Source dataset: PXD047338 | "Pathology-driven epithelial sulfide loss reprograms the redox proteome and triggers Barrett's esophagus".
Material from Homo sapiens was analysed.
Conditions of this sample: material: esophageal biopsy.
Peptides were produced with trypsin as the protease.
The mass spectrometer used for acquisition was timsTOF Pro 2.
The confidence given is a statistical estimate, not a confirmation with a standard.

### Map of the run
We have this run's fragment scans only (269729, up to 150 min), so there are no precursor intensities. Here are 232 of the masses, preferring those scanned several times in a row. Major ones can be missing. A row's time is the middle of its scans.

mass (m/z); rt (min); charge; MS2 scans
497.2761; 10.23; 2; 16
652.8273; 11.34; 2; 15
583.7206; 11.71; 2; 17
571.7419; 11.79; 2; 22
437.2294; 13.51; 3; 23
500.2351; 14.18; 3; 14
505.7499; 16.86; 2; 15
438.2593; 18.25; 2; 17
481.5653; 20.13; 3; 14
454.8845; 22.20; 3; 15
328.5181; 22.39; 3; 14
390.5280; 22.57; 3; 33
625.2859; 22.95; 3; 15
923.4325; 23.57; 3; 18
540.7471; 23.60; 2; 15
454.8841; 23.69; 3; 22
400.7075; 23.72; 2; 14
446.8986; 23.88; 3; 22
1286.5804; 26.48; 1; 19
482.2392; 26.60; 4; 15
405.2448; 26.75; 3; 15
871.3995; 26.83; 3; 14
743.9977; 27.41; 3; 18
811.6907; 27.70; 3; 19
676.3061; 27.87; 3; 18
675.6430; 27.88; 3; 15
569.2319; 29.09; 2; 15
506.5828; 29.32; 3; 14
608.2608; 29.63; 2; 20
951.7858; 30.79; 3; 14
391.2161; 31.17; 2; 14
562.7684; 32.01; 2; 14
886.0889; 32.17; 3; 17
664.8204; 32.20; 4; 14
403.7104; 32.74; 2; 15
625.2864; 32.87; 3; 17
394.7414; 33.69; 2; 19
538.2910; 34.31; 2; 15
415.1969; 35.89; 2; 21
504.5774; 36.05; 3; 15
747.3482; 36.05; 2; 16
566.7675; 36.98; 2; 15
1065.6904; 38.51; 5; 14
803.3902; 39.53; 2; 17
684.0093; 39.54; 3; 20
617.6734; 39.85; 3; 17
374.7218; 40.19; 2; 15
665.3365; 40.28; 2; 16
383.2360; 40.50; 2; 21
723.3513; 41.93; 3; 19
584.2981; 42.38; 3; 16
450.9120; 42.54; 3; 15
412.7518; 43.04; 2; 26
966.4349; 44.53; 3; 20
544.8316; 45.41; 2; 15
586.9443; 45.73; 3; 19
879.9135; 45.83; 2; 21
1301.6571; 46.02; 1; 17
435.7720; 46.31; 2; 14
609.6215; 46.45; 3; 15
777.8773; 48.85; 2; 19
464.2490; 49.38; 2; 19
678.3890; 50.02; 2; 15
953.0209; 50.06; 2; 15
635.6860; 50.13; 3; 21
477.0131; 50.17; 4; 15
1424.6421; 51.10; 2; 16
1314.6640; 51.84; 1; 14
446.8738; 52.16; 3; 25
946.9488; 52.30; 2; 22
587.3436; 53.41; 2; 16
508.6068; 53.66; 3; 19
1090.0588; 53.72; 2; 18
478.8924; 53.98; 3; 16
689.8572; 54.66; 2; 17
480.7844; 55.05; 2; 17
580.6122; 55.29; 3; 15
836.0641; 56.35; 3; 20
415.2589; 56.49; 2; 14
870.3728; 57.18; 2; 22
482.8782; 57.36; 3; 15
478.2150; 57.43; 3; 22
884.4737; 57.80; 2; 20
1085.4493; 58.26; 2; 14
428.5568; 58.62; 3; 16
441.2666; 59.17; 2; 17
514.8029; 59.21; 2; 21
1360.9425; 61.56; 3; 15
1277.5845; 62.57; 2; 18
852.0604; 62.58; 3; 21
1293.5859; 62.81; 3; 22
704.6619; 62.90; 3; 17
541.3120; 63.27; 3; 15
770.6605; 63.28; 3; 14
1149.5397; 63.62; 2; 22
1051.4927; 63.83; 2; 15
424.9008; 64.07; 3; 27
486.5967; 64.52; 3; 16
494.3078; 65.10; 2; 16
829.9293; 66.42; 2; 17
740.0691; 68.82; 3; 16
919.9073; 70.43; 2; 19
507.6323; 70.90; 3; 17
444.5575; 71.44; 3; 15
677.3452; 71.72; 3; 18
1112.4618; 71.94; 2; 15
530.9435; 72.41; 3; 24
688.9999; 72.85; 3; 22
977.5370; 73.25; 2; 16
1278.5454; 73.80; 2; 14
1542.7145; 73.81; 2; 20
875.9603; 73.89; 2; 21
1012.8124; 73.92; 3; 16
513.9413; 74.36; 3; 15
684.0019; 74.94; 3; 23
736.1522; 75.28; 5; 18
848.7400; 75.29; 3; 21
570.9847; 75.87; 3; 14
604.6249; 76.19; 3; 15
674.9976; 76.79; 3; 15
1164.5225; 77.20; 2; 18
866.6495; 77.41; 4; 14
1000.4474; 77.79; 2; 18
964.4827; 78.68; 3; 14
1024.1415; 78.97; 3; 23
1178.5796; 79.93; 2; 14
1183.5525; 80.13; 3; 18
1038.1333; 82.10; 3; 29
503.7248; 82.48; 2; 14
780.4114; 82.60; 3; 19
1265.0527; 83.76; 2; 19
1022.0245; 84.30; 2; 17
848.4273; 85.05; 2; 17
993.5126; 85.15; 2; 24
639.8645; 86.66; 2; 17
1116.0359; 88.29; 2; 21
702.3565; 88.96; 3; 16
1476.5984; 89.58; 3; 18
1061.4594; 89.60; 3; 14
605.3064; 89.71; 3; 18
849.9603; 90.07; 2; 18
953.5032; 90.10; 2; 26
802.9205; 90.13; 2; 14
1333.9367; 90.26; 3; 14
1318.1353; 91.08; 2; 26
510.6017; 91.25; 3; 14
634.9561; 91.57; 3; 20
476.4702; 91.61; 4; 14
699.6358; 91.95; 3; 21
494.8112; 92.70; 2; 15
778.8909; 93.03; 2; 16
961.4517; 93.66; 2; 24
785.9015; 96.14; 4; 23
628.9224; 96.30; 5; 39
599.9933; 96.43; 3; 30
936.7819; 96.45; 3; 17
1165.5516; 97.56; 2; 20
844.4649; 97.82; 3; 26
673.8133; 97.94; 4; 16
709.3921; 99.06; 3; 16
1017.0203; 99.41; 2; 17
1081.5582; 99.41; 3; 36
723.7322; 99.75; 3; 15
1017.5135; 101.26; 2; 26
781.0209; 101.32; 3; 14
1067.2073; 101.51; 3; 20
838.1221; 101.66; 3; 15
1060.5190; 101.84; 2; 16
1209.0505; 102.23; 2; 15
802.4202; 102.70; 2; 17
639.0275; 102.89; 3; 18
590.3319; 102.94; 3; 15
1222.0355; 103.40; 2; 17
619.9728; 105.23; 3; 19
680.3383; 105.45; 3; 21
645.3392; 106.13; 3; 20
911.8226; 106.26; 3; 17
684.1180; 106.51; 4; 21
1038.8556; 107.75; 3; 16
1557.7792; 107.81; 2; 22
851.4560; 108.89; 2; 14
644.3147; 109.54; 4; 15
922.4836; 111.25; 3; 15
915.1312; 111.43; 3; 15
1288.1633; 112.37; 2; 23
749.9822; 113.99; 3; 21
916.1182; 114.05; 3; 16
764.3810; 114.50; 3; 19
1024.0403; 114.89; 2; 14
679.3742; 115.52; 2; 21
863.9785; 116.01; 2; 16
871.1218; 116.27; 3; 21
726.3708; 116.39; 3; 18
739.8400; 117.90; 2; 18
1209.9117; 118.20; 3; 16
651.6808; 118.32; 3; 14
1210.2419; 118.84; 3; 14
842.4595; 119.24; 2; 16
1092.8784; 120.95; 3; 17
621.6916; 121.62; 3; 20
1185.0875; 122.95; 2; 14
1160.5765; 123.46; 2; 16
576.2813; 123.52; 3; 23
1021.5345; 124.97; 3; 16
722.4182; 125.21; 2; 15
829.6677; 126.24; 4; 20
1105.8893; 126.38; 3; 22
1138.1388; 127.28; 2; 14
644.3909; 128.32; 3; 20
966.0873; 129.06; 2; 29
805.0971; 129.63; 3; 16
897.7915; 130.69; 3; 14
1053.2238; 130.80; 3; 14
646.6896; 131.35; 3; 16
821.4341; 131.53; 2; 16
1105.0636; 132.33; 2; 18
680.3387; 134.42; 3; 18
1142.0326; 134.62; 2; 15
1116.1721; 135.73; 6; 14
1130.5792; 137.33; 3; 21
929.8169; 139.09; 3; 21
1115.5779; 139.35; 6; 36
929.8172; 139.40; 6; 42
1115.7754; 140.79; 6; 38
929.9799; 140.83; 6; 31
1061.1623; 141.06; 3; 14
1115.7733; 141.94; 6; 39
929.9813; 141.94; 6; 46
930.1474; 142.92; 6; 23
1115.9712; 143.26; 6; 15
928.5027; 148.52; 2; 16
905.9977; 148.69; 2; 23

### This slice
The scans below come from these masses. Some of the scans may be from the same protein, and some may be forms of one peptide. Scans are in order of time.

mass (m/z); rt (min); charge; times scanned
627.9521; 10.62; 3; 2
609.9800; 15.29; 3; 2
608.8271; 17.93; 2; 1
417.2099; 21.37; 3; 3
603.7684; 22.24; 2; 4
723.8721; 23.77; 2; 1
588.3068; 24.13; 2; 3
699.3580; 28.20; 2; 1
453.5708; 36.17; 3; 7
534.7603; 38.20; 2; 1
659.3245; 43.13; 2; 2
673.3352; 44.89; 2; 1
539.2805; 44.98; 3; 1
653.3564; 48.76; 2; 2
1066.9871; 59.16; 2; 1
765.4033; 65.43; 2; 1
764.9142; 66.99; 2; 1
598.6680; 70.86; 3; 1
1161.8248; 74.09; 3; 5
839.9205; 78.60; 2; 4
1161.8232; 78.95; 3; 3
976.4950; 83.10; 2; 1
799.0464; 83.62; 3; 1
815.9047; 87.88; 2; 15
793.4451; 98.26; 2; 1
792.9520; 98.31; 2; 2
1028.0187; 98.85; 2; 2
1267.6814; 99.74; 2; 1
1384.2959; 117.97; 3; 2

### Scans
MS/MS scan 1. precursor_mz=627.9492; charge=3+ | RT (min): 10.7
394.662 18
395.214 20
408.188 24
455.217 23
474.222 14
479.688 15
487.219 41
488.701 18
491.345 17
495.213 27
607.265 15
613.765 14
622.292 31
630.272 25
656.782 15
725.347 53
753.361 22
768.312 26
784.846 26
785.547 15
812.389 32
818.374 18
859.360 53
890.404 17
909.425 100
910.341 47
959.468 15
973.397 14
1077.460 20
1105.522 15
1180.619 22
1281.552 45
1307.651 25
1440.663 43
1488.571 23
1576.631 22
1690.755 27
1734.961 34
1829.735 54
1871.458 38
Annotation:
394.662	b7++
455.217	y9++
725.347	y7
812.389	y8
859.360	b8
909.425	y9
959.468	y10-CH4SO
973.397	b9
1077.460	y11-NH3
Candidates: {"GKENPDM(+15.99)ANPSAM(+15.99)STTAK": "90%"}
Protein: Sterile alpha motif domain-containing protein 9 (SAMD9, Q5K651)

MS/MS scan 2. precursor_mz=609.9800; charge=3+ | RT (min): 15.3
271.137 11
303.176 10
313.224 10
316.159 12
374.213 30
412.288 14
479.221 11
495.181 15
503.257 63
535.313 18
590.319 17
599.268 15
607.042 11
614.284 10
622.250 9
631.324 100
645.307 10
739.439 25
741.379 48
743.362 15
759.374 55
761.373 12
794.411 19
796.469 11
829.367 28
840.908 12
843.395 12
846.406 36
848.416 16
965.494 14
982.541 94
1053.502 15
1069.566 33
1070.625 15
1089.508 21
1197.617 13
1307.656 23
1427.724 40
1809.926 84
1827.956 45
Annotation:
303.176	y2
313.224	b3
316.159	y5++
374.213	y3
412.288	b4
479.221	y8-H2O++
503.257	y4
590.319	b12-H2O++
614.284	y5-NH3
631.324	y5
739.439	b7
759.374	y6
796.469	b8
829.367	y7-NH3
846.406	y7
965.494	b10-NH3
982.541	b10
1069.566	b11
1089.508	y10
1197.617	b12
1307.656	b13-H2O
Candidates: {"LKAVQAQGGESQQEAQR": "99%"}
Protein: Nuclear mitotic apparatus protein 1 (NUMA1, Q14980)

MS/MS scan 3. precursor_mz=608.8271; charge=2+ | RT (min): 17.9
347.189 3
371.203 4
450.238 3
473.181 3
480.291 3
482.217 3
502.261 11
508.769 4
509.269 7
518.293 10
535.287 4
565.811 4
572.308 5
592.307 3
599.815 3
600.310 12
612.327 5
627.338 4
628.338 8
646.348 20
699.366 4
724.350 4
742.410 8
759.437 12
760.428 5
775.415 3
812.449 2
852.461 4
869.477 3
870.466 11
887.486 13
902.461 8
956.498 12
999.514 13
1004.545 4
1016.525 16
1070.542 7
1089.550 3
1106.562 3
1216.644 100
Annotation:
508.769	y8++
518.293	y4
599.815	p-H2O++
600.310	p-NH3++
628.338	y5-H2O
646.348	y5
699.366	b6
742.410	y6-NH3
759.437	y6
869.477	y7-H2O
870.466	y7-NH3
887.486	y7
956.498	b8
999.514	y8-NH3
1016.525	y8
1070.542	b9
1216.644	p
Candidates: {"SLEQLQKENK": "99%"}
Protein: Nuclear mitotic apparatus protein 1 (NUMA1, Q14980)

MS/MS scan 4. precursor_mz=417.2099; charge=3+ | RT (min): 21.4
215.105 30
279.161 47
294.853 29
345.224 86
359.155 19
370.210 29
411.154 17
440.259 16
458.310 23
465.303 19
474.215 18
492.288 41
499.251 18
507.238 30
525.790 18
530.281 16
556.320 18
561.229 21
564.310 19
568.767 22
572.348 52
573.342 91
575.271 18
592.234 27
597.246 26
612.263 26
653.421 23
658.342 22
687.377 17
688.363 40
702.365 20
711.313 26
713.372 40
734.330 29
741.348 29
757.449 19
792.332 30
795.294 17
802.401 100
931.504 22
Annotation:
345.224	y3
359.155	int. KDN(+0.98)
458.310	y4
499.251	b5-CH4SO
572.348	y5
687.377	y6
792.332	b7
802.401	y7
Candidates: {"AM(+15.99)TKDN(+0.98)NLLGR": "55%", "AM(+15.99)TKDNN(+0.98)LLGR": "40%"}
Protein: Heat shock 70 kDa protein 1A (HSPA1A, P0DMV8) (or a close relative)

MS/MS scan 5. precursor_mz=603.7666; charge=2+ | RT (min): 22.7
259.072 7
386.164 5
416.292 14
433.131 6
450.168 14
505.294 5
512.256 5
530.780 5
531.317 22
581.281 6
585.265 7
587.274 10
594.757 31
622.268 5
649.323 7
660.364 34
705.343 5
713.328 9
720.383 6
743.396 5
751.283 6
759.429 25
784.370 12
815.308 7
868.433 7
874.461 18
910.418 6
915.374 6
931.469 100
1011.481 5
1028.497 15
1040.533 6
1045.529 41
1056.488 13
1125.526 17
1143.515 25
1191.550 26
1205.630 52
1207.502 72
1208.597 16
Annotation:
259.072	b2-NH3
585.265	y4
594.757	p-H2O++
622.268	b5
713.328	y5
751.283	b6-H2O
784.370	y6
Candidates: {"QM(+15.99)FAQM(+15.99)YQK": "90%"}
Protein: Annexin A7 (ANXA7, P20073)

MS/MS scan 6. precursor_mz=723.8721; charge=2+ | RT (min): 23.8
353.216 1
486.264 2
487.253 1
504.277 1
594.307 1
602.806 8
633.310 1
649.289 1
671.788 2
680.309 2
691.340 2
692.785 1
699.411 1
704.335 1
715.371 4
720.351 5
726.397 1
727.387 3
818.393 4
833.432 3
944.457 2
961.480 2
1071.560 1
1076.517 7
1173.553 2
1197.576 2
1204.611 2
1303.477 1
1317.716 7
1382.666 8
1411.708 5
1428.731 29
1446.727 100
Annotation:
353.216	b3-H2O
486.264	b4
487.253	y4-NH3
504.277	y4
594.307	y10-NH3++
602.806	y10++
633.310	y5
715.371	p-NH3++
720.351	y6
727.387	b6
833.432	y7
944.457	y8-NH3
961.480	y8
1076.517	y9
1204.611	y10
1317.716	y11
1446.727	p
Candidates: {"ELKDQLSEQTQK": "99%"}
Protein: Uveal autoantigen with coiled-coil domains and ankyrin repeats (UACA, Q9BZF9)

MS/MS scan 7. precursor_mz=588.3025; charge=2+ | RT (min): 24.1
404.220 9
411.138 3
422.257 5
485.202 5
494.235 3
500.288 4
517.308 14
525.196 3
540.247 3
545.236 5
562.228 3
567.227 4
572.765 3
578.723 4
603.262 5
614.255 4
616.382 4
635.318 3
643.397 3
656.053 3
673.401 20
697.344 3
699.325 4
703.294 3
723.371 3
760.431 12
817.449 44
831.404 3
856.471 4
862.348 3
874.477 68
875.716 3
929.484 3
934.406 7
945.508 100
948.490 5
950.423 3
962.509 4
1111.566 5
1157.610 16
Annotation:
404.220	y3
485.202	b6-H2O
500.288	y4-NH3
517.308	y4
616.382	y5
673.401	y6
760.431	y7
817.449	y8
856.471	y9-H2O
874.477	y9
945.508	y10
Candidates: {"TEAGGSGVLQTR": "99%"}
Protein: EH domain-binding protein 1-like protein 1 (EHBP1L1, Q8N3D4)

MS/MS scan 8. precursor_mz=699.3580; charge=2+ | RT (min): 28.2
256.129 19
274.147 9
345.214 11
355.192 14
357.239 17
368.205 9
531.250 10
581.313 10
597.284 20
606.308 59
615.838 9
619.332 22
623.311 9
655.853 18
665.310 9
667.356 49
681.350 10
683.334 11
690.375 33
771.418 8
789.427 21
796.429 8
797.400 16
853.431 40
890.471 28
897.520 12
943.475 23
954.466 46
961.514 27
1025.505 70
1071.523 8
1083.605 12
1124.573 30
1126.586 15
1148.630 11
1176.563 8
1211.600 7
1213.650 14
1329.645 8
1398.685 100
Annotation:
256.129	b3-H2O
355.192	b4-H2O
606.308	y11++
655.853	y12++
667.356	p-CH4SO++
683.334	y5
789.427	y7-CH4SO
853.431	y7
890.471	y8-CH4SO
954.466	y8
961.514	y9-CH4SO
1025.505	y9
1124.573	y10
1211.600	y11
Candidates: {"SVSVATGLNM(+15.99)M(+15.99)KK": "99%"}
Protein: BAR/IMD domain-containing adapter protein 2-like 1 (BAIAP2L1, Q9UHR4)

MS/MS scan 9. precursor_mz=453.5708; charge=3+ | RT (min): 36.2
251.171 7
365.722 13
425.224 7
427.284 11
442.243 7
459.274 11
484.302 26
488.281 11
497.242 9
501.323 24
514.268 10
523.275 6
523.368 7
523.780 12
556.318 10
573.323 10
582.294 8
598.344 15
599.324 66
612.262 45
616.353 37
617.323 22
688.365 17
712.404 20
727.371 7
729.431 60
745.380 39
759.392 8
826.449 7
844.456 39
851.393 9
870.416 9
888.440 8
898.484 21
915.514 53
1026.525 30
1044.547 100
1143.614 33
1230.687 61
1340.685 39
Annotation:
514.268	y8-H2O++
523.275	y8++
582.294	b5-NH3
599.324	b5
727.371	b6
898.484	y7-H2O
Candidates: {"LAEERQKEAER": "65%"}
Protein: Centrosome and spindle pole-associated protein 1 (CSPP1, Q1MSJ5), if the peptide is right

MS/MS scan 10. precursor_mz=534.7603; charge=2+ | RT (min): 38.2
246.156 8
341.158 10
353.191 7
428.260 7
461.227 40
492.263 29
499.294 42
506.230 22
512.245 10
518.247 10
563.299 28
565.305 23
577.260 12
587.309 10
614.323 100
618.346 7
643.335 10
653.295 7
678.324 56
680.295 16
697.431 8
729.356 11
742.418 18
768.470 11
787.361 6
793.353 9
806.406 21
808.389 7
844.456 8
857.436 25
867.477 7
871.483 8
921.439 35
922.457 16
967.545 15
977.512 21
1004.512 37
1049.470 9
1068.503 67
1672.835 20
Annotation:
246.156	y2
428.260	y4-CH4SO
461.227	y8++
492.263	y4
506.230	b4
563.299	y5
577.260	b5
614.323	y6-CH4SO
678.324	y6
742.418	y7-CH4SO
806.406	y7
921.439	y8
Candidates: {"FDKDAM(+15.99)VAR": "99%"}
Protein: Transaldolase (TALDO1, P37837)

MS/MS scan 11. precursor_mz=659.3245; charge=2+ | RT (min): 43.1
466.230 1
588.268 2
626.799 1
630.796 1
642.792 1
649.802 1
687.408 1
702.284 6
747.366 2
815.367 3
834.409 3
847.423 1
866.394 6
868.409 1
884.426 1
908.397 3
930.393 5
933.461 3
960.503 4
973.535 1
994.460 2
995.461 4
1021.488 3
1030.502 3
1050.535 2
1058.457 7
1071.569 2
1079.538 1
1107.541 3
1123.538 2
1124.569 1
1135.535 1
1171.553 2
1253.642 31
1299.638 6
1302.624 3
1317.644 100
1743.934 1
Annotation:
687.408	y6
702.284	b6
815.367	b7
866.394	b8-CH4SO
930.393	b8
994.460	b9-CH4SO
1058.457	b9
1107.541	b10-CH4SO
1171.553	b10
1317.644	p
Candidates: {"(-17.03)-QRM(+15.99)ESALDQLK": "90%"}
Protein: Transaldolase (TALDO1, P37837)

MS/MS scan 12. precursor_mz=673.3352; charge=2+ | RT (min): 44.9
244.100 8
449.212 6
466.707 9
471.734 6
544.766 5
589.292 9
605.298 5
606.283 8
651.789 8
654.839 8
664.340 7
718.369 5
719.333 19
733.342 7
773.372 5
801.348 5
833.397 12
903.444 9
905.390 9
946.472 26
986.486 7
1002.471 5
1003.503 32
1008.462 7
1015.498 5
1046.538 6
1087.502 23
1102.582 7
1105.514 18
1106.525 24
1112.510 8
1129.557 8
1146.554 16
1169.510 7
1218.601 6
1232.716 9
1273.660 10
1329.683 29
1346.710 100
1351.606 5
Annotation:
605.298	y5
664.340	p-H2O++
718.369	y6
833.397	y7
946.472	y8
986.486	y9-NH3
1003.503	y9
1102.582	y10
Candidates: {"ENVGLDINENTK": "99%"}
Protein: DENN domain-containing protein 2C (DENND2C, Q68D51)

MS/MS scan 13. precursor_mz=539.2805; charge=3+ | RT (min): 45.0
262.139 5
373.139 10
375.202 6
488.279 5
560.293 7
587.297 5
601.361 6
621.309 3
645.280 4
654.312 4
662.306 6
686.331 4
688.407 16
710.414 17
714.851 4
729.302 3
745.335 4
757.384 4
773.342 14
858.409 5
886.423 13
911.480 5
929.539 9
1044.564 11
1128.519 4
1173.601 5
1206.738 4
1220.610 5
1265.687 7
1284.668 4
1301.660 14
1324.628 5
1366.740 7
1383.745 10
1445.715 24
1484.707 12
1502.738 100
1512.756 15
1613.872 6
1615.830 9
Annotation:
262.139	y2
560.293	y5
621.309	b12++
686.331	y12-NH3++
688.407	y6
714.851	y13-NH3++
929.539	y8
1044.564	y9
1173.601	y10
1301.660	y11
1445.715	y13
1484.707	y14-H2O
1502.738	y14
1615.830	p
Candidates: {"LGGSQEDQIKNAIDK": "99%"}
Protein: Transaldolase (TALDO1, P37837)

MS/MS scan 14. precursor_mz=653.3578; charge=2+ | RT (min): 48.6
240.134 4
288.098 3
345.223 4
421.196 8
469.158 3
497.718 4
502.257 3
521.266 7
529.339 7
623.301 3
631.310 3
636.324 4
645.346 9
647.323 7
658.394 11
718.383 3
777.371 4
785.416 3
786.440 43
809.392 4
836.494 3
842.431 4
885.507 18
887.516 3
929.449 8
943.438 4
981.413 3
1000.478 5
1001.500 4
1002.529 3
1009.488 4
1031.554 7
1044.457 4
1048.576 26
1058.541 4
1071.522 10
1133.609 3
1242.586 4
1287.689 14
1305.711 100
Annotation:
240.134	b2-H2O
345.223	y3
502.257	b4-H2O
529.339	y5
631.310	b5-NH3
658.394	y6
777.371	b6
786.440	y7
885.507	y8
1031.554	y9-NH3
1048.576	y9
1305.711	p
Candidates: {"EKYVQELAAVR": "99%"}
Protein: Nuclear mitotic apparatus protein 1 (NUMA1, Q14980)

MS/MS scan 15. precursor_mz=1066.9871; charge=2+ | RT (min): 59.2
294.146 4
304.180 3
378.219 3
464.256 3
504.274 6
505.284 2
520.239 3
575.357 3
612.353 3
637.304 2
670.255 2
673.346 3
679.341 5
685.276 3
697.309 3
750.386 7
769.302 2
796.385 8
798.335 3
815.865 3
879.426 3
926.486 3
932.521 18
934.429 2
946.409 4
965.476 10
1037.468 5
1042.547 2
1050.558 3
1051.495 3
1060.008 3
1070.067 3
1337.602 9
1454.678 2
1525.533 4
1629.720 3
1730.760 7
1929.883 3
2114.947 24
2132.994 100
Annotation:
294.146	y2
464.256	y4
504.274	b5
679.341	y6
750.386	y7
796.385	b7
946.409	y16++
965.476	y9
1337.602	y12
1629.720	y14
Candidates: {"GLAYVEYENESQASQAVM(+15.99)K": "90%"}
Protein: Spliceosome associated factor 3, U4/U6 recycling protein (SART3, Q15020)

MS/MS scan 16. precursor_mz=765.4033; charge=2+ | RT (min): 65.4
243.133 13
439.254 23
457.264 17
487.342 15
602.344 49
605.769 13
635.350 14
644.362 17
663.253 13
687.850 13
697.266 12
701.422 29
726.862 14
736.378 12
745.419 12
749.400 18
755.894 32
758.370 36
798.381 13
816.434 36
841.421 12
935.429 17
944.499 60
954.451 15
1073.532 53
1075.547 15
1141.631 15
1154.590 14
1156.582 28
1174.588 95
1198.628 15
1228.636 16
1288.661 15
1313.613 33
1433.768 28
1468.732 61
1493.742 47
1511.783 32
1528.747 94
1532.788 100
Annotation:
243.133	b2
439.254	b4-H2O
457.264	b4
602.344	y6
635.350	y12-H2O++
701.422	y7
816.434	y8
944.499	y9
1073.532	y10
1156.582	y11-H2O
1174.588	y11
Candidates: {"EILTEQDVN(+0.98)GAVLK": "85%"}
Protein: Sterile alpha motif domain-containing protein 9 (SAMD9, Q5K651)

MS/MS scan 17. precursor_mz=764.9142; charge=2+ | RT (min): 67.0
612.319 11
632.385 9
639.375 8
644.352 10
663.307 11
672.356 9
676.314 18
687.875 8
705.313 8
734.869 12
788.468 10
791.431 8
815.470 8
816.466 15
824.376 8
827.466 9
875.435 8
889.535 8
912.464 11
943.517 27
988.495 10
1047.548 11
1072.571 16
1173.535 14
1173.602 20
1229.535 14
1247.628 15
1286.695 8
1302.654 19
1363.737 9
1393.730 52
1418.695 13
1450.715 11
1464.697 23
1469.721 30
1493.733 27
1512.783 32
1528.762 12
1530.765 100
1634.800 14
Relative to scan 16, this peptide measures about 0.98 Da lighter. Shifted by that mass: scan 16's y8 to 815.470, y9 to 943.517, y10 to 1072.571, y11 to 1173.602.
Annotation:
815.470	y8
943.517	y9
1072.571	y10
1173.602	y11
1286.695	y12
Candidates: {"EILTEQDVNGAVLK": "90%"}
Protein: Sterile alpha motif domain-containing protein 9 (SAMD9, Q5K651)

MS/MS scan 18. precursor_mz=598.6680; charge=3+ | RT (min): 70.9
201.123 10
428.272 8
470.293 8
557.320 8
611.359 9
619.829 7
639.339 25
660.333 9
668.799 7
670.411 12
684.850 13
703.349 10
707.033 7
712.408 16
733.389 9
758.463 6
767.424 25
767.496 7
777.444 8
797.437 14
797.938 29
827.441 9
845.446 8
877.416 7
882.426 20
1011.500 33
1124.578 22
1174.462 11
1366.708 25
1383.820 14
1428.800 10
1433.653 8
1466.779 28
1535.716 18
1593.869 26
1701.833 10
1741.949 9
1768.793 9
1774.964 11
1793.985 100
Annotation:
201.123	b2
470.293	int. LKVE
639.339	y5
670.411	b6
733.389	y12++
767.424	y6
797.437	y13++
1011.500	y8
1124.578	y9
1366.708	y11
1593.869	y13
1793.985	p
Candidates: {"SLKVELIEDKIDYTK": "99%"}
Protein: Sterile alpha motif domain-containing protein 9 (SAMD9, Q5K651)

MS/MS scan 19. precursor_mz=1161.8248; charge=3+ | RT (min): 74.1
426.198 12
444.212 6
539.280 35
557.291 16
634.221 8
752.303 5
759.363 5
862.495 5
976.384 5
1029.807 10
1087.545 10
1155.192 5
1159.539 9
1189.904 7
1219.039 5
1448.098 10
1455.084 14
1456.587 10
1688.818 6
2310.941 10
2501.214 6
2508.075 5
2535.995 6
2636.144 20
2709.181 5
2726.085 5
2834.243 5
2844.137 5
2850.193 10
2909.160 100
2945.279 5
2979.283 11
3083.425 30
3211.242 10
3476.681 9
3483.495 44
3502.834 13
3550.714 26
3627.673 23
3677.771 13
Annotation:
426.198	b4-H2O
444.212	b4
539.280	b5-H2O
557.291	b5
634.221	y5
759.363	b6
976.384	y8
1455.084	y25-H2O++
2508.075	b22
2636.144	b23
2850.193	b25
2909.160	y25-H2O
2979.283	b26
Candidates: {"DNLTLW(+15.99)TSDM(+15.99)QGDGEEQNKEALQDVEDENQ": "40%"}
Protein: 14-3-3 protein epsilon (YWHAE, P62258), if the peptide is right

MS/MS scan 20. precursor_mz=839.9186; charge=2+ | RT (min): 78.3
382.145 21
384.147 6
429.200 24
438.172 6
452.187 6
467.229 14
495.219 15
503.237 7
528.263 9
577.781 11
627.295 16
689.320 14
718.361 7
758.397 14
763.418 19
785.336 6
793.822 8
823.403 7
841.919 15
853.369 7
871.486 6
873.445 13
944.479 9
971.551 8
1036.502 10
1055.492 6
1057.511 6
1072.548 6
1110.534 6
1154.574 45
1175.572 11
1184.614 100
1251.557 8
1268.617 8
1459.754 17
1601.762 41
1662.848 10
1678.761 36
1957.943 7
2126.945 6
Annotation:
382.145	b3
467.229	a4
495.219	b4
758.397	y7
871.486	y8
1184.614	y11
Candidates: {"AM(+15.99)YLPDTLSPADQLK": "90%"}
Protein: Mitochondrial proton/calcium exchanger protein (LETM1, O95202)

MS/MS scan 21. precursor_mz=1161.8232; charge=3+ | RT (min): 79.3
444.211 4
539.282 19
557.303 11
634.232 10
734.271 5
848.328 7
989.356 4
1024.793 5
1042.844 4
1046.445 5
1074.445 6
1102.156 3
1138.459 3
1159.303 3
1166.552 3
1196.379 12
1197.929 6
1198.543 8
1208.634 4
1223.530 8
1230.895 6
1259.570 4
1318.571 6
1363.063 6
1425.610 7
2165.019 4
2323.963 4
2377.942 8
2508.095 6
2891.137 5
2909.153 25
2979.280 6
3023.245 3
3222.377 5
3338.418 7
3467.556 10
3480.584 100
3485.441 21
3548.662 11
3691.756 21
Annotation:
444.211	b4
539.282	b5-H2O
557.303	b5
634.232	y5
848.328	y7
1318.571	b23++
1425.610	b25++
2323.963	b20
2377.942	b21-NH3
2508.095	b22
2909.153	y25-H2O
2979.280	b26
3023.245	y26-NH3
Candidates: {"DNLTLW(+31.99)TSDMQGDGEEQNKEALQDVEDENQ": "20%", "DNLTLWTSDM(+31.99)QGDGEEQNKEALQDVEDENQ": "15%"}
Protein: 14-3-3 protein epsilon (YWHAE, P62258), if the peptide is right

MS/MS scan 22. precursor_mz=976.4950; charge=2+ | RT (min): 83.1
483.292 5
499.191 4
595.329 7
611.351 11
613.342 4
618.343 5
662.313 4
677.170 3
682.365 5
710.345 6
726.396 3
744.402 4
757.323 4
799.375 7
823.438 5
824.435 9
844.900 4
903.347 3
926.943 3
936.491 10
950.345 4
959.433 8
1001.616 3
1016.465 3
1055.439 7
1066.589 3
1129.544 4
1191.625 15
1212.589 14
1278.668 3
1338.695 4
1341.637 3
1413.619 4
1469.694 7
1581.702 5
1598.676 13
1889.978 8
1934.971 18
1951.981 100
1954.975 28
Annotation:
483.292	b4
611.351	b5
662.313	y11-H2O++
710.345	y6
799.375	y13++
823.438	y7
1016.465	b8
1129.544	b9
1212.589	y10
1341.637	y11
1469.694	y12
1951.981	p
Candidates: {"LQLQQEM(+15.99)ELLNAYQSK": "90%"}
Protein: Serine/threonine-protein kinase TAO3 (TAOK3, Q9H2K8)

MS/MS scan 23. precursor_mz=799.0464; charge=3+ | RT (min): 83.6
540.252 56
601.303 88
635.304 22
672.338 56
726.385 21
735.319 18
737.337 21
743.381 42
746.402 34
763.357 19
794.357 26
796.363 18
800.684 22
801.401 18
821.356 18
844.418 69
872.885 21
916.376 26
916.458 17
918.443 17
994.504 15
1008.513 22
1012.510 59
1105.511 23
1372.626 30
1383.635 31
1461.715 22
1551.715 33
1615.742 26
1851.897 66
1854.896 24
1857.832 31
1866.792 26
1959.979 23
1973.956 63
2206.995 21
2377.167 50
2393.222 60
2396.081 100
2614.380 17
Annotation:
601.303	y5
672.338	y6
743.381	y7
746.402	b7
844.418	y8
994.504	y10-H2O
1012.510	y10
1383.635	b12
1551.715	b14
Candidates: {"AYTSPLIDM(+15.99)FNNPATAAPNSQR": "90%"}
Protein: BAR/IMD domain-containing adapter protein 2-like 1 (BAIAP2L1, Q9UHR4)

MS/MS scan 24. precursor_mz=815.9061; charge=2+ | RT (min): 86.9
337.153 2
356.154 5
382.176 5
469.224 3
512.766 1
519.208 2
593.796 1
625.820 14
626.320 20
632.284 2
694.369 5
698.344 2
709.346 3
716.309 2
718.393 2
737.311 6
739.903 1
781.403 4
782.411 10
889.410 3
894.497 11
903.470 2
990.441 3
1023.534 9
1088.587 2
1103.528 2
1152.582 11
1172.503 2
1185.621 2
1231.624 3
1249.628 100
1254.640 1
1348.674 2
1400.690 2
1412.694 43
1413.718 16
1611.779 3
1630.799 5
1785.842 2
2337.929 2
Annotation:
382.176	b3
469.224	int. PEEI
519.208	int. YPEE
694.369	y6
698.344	y12-NH3++
737.311	b6
781.403	y7
894.497	y8
1023.534	y9
1152.582	y10
1231.624	y11-H2O
1249.628	y11
1412.694	y12
1630.799	p
Candidates: {"AFYPEEISSM(+15.99)VLTK": "99%"}
Protein: Heat shock 70 kDa protein 1A (HSPA1A, P0DMV8) (or a close relative)

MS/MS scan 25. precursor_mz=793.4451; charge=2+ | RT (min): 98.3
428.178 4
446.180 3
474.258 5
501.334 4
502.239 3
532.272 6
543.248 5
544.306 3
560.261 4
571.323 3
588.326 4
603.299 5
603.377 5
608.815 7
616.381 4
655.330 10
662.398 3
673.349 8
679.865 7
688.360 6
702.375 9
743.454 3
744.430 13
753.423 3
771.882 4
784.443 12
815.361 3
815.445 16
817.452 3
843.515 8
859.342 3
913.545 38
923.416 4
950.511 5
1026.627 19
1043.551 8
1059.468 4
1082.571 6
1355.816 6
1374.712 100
Annotation:
501.334	y4
560.261	b5
655.330	b6-H2O
673.349	b6
743.454	y6
784.443	p-H2O++
913.545	y8
1026.627	y9
1355.816	y12
Candidates: {"Q(+0.98)TSEILAVQNLLQK": "50%"}
Protein: Uveal autoantigen with coiled-coil domains and ankyrin repeats (UACA, Q9BZF9), if the peptide is right

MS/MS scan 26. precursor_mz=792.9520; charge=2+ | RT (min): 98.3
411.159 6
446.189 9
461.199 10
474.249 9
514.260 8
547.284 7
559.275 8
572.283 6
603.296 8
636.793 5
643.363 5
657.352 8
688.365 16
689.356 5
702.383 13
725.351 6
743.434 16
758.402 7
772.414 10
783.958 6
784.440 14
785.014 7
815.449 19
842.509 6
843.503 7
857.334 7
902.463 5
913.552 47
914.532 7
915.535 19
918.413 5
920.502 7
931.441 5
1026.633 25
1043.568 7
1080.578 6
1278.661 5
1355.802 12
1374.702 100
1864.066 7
Annotation:
446.189	b4
559.275	b5
743.434	y6
783.958	p-H2O++
784.440	p-NH3++
842.509	y7
913.552	y8
1026.633	y9
1355.802	y12
Candidates: {"QTSEILAVQNLLQK": "90%"}
Protein: Uveal autoantigen with coiled-coil domains and ankyrin repeats (UACA, Q9BZF9)

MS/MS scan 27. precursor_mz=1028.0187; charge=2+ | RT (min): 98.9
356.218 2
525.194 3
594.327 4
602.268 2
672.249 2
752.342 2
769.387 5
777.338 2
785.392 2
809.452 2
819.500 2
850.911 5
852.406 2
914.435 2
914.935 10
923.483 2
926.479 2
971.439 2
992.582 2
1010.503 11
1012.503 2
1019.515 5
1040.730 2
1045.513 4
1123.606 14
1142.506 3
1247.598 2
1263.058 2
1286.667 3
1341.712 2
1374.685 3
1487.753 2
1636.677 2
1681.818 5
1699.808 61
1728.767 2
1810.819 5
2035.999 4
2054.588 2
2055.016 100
Annotation:
356.218	b3
594.327	y5
752.342	b7-NH3
769.387	b7
914.435	b8-H2O
914.935	y16++
923.483	y8
1010.503	y9
1019.515	p-NH3++
1045.513	b9
1123.606	y10
1247.598	b11
1286.667	y11
1487.753	y13
1681.818	y15-H2O
1699.808	y15
1810.819	y16-H2O
Candidates: {"IIEPDNSYISDTLGQVYK": "99%"}
Protein: Sterile alpha motif domain-containing protein 9 (SAMD9, Q5K651)

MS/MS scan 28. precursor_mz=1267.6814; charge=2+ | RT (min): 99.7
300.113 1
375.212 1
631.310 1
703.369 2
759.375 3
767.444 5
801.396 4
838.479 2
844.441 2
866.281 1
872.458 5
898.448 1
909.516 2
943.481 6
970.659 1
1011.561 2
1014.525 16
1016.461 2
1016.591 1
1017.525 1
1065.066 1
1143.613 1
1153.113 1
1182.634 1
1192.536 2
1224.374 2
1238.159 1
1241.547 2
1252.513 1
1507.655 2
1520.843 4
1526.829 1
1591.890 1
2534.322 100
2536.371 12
Annotation:
767.444	y9
838.479	y10
872.458	b9
909.516	y11
943.481	b10
1014.525	b11
1182.634	y14
1520.843	y18
1591.890	y19
Candidates: {"LADPSAFVAAAPVAAATTAAPAAAAAPAK": "90%"}
Protein: Large ribosomal subunit protein uL10 (RPLP0, P05388)

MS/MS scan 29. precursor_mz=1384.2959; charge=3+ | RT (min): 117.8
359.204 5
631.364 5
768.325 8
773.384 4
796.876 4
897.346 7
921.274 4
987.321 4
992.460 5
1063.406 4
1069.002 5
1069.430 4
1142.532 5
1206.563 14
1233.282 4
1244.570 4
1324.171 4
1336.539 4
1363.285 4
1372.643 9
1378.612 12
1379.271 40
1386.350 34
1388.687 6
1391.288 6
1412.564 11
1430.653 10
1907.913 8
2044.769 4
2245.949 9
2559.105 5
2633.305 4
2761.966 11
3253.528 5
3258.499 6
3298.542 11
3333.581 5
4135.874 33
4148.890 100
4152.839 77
Annotation:
359.204	y3
768.325	b6
796.876	y16++
1378.612	p-NH3+++
1907.913	y19
2559.105	b23
Candidates: {"M(+15.99)YTDIQEPM(+15.99)LSAAQEQFGGNPFASLVSNTSSGEGSQPSR": "60%"}
Protein: Ubiquilin-1 (UBQLN1, Q9UMX0), if the peptide is right

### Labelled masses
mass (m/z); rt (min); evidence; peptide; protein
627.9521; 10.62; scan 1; GKENPDM(+15.99)ANPSAM(+15.99)STTAK; SAMD9
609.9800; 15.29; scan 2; LKAVQAQGGESQQEAQR; NUMA1
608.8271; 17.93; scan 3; SLEQLQKENK; NUMA1
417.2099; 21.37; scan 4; AM(+15.99)TKDN(+0.98)NLLGR (site uncertain); HSPA1A (or a close relative)
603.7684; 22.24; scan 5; QM(+15.99)FAQM(+15.99)YQK; ANXA7
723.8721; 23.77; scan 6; ELKDQLSEQTQK; UACA
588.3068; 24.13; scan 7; TEAGGSGVLQTR; EHBP1L1
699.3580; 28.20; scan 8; SVSVATGLNM(+15.99)M(+15.99)KK; BAIAP2L1
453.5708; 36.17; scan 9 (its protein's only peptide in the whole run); LAEERQKEAER (uncertain); CSPP1, if the peptide is right (rests on one peptide)
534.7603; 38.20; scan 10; FDKDAM(+15.99)VAR; TALDO1
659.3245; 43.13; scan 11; (-17.03)-QRM(+15.99)ESALDQLK; TALDO1
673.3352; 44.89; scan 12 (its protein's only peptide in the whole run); ENVGLDINENTK; DENND2C (rests on one peptide)
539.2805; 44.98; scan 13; LGGSQEDQIKNAIDK; TALDO1
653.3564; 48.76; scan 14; EKYVQELAAVR; NUMA1
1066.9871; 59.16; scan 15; GLAYVEYENESQASQAVM(+15.99)K; SART3
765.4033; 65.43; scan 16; EILTEQDVN(+0.98)GAVLK; SAMD9
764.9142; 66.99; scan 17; EILTEQDVNGAVLK; SAMD9
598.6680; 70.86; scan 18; SLKVELIEDKIDYTK; SAMD9
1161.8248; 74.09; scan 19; DNLTLW(+15.99)TSDM(+15.99)QGDGEEQNKEALQDVEDENQ (only a guess); YWHAE, if the peptide is right
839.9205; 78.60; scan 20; AM(+15.99)YLPDTLSPADQLK; LETM1
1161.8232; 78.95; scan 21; DNLTLW(+31.99)TSDMQGDGEEQNKEALQDVEDENQ (only a guess); YWHAE, if the peptide is right
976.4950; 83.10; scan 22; LQLQQEM(+15.99)ELLNAYQSK; TAOK3
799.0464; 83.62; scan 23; AYTSPLIDM(+15.99)FNNPATAAPNSQR; BAIAP2L1
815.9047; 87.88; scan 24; AFYPEEISSM(+15.99)VLTK; HSPA1A (or a close relative)
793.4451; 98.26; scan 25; Q(+0.98)TSEILAVQNLLQK (uncertain); UACA, if the peptide is right
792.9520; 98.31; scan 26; QTSEILAVQNLLQK; UACA
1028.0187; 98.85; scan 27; IIEPDNSYISDTLGQVYK; SAMD9
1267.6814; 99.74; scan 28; LADPSAFVAAAPVAAATTAAPAAAAAPAK; RPLP0
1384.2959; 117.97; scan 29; M(+15.99)YTDIQEPM(+15.99)LSAAQEQFGGNPFASLVSNTSSGEGSQPSR (uncertain); UBQLN1, if the peptide is right

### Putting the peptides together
- Scans 1, 16, 17, 18 and 27: 4 peptides of Sterile alpha motif domain-containing protein 9 (SAMD9, Q5K651). These scans cover residues 34-47, 116-133, 137-151 and 1111-1128 of its 1589 residues.
- Scans 2, 3 and 14: 3 peptides of Nuclear mitotic apparatus protein 1 (NUMA1, Q14980). These scans cover residues 1474-1484, 1572-1588 and 1637-1646 of its 2115 residues.
- Scans 4 and 24: 2 peptides of Heat shock 70 kDa protein 1A (HSPA1A, P0DMV8). These scans cover residues 113-126 and 448-458 of its 641 residues. Each could also come from a close relative.
- Scans 6 and 26: 2 peptides of Uveal autoantigen with coiled-coil domains and ankyrin repeats (UACA, Q9BZF9). These scans cover residues 1004-1015 and 1096-1109 of its 1416 residues. Scan 25 may belong here too.
- Scans 8 and 23: 2 peptides of BAR/IMD domain-containing adapter protein 2-like 1 (BAIAP2L1, Q9UHR4). These scans cover residues 292-313 and 329-341 of its 511 residues.
- Scans 10, 11 and 13: 3 peptides of Transaldolase (TALDO1, P37837). These scans cover residues 9-19, 72-86 and 113-121 of its 337 residues.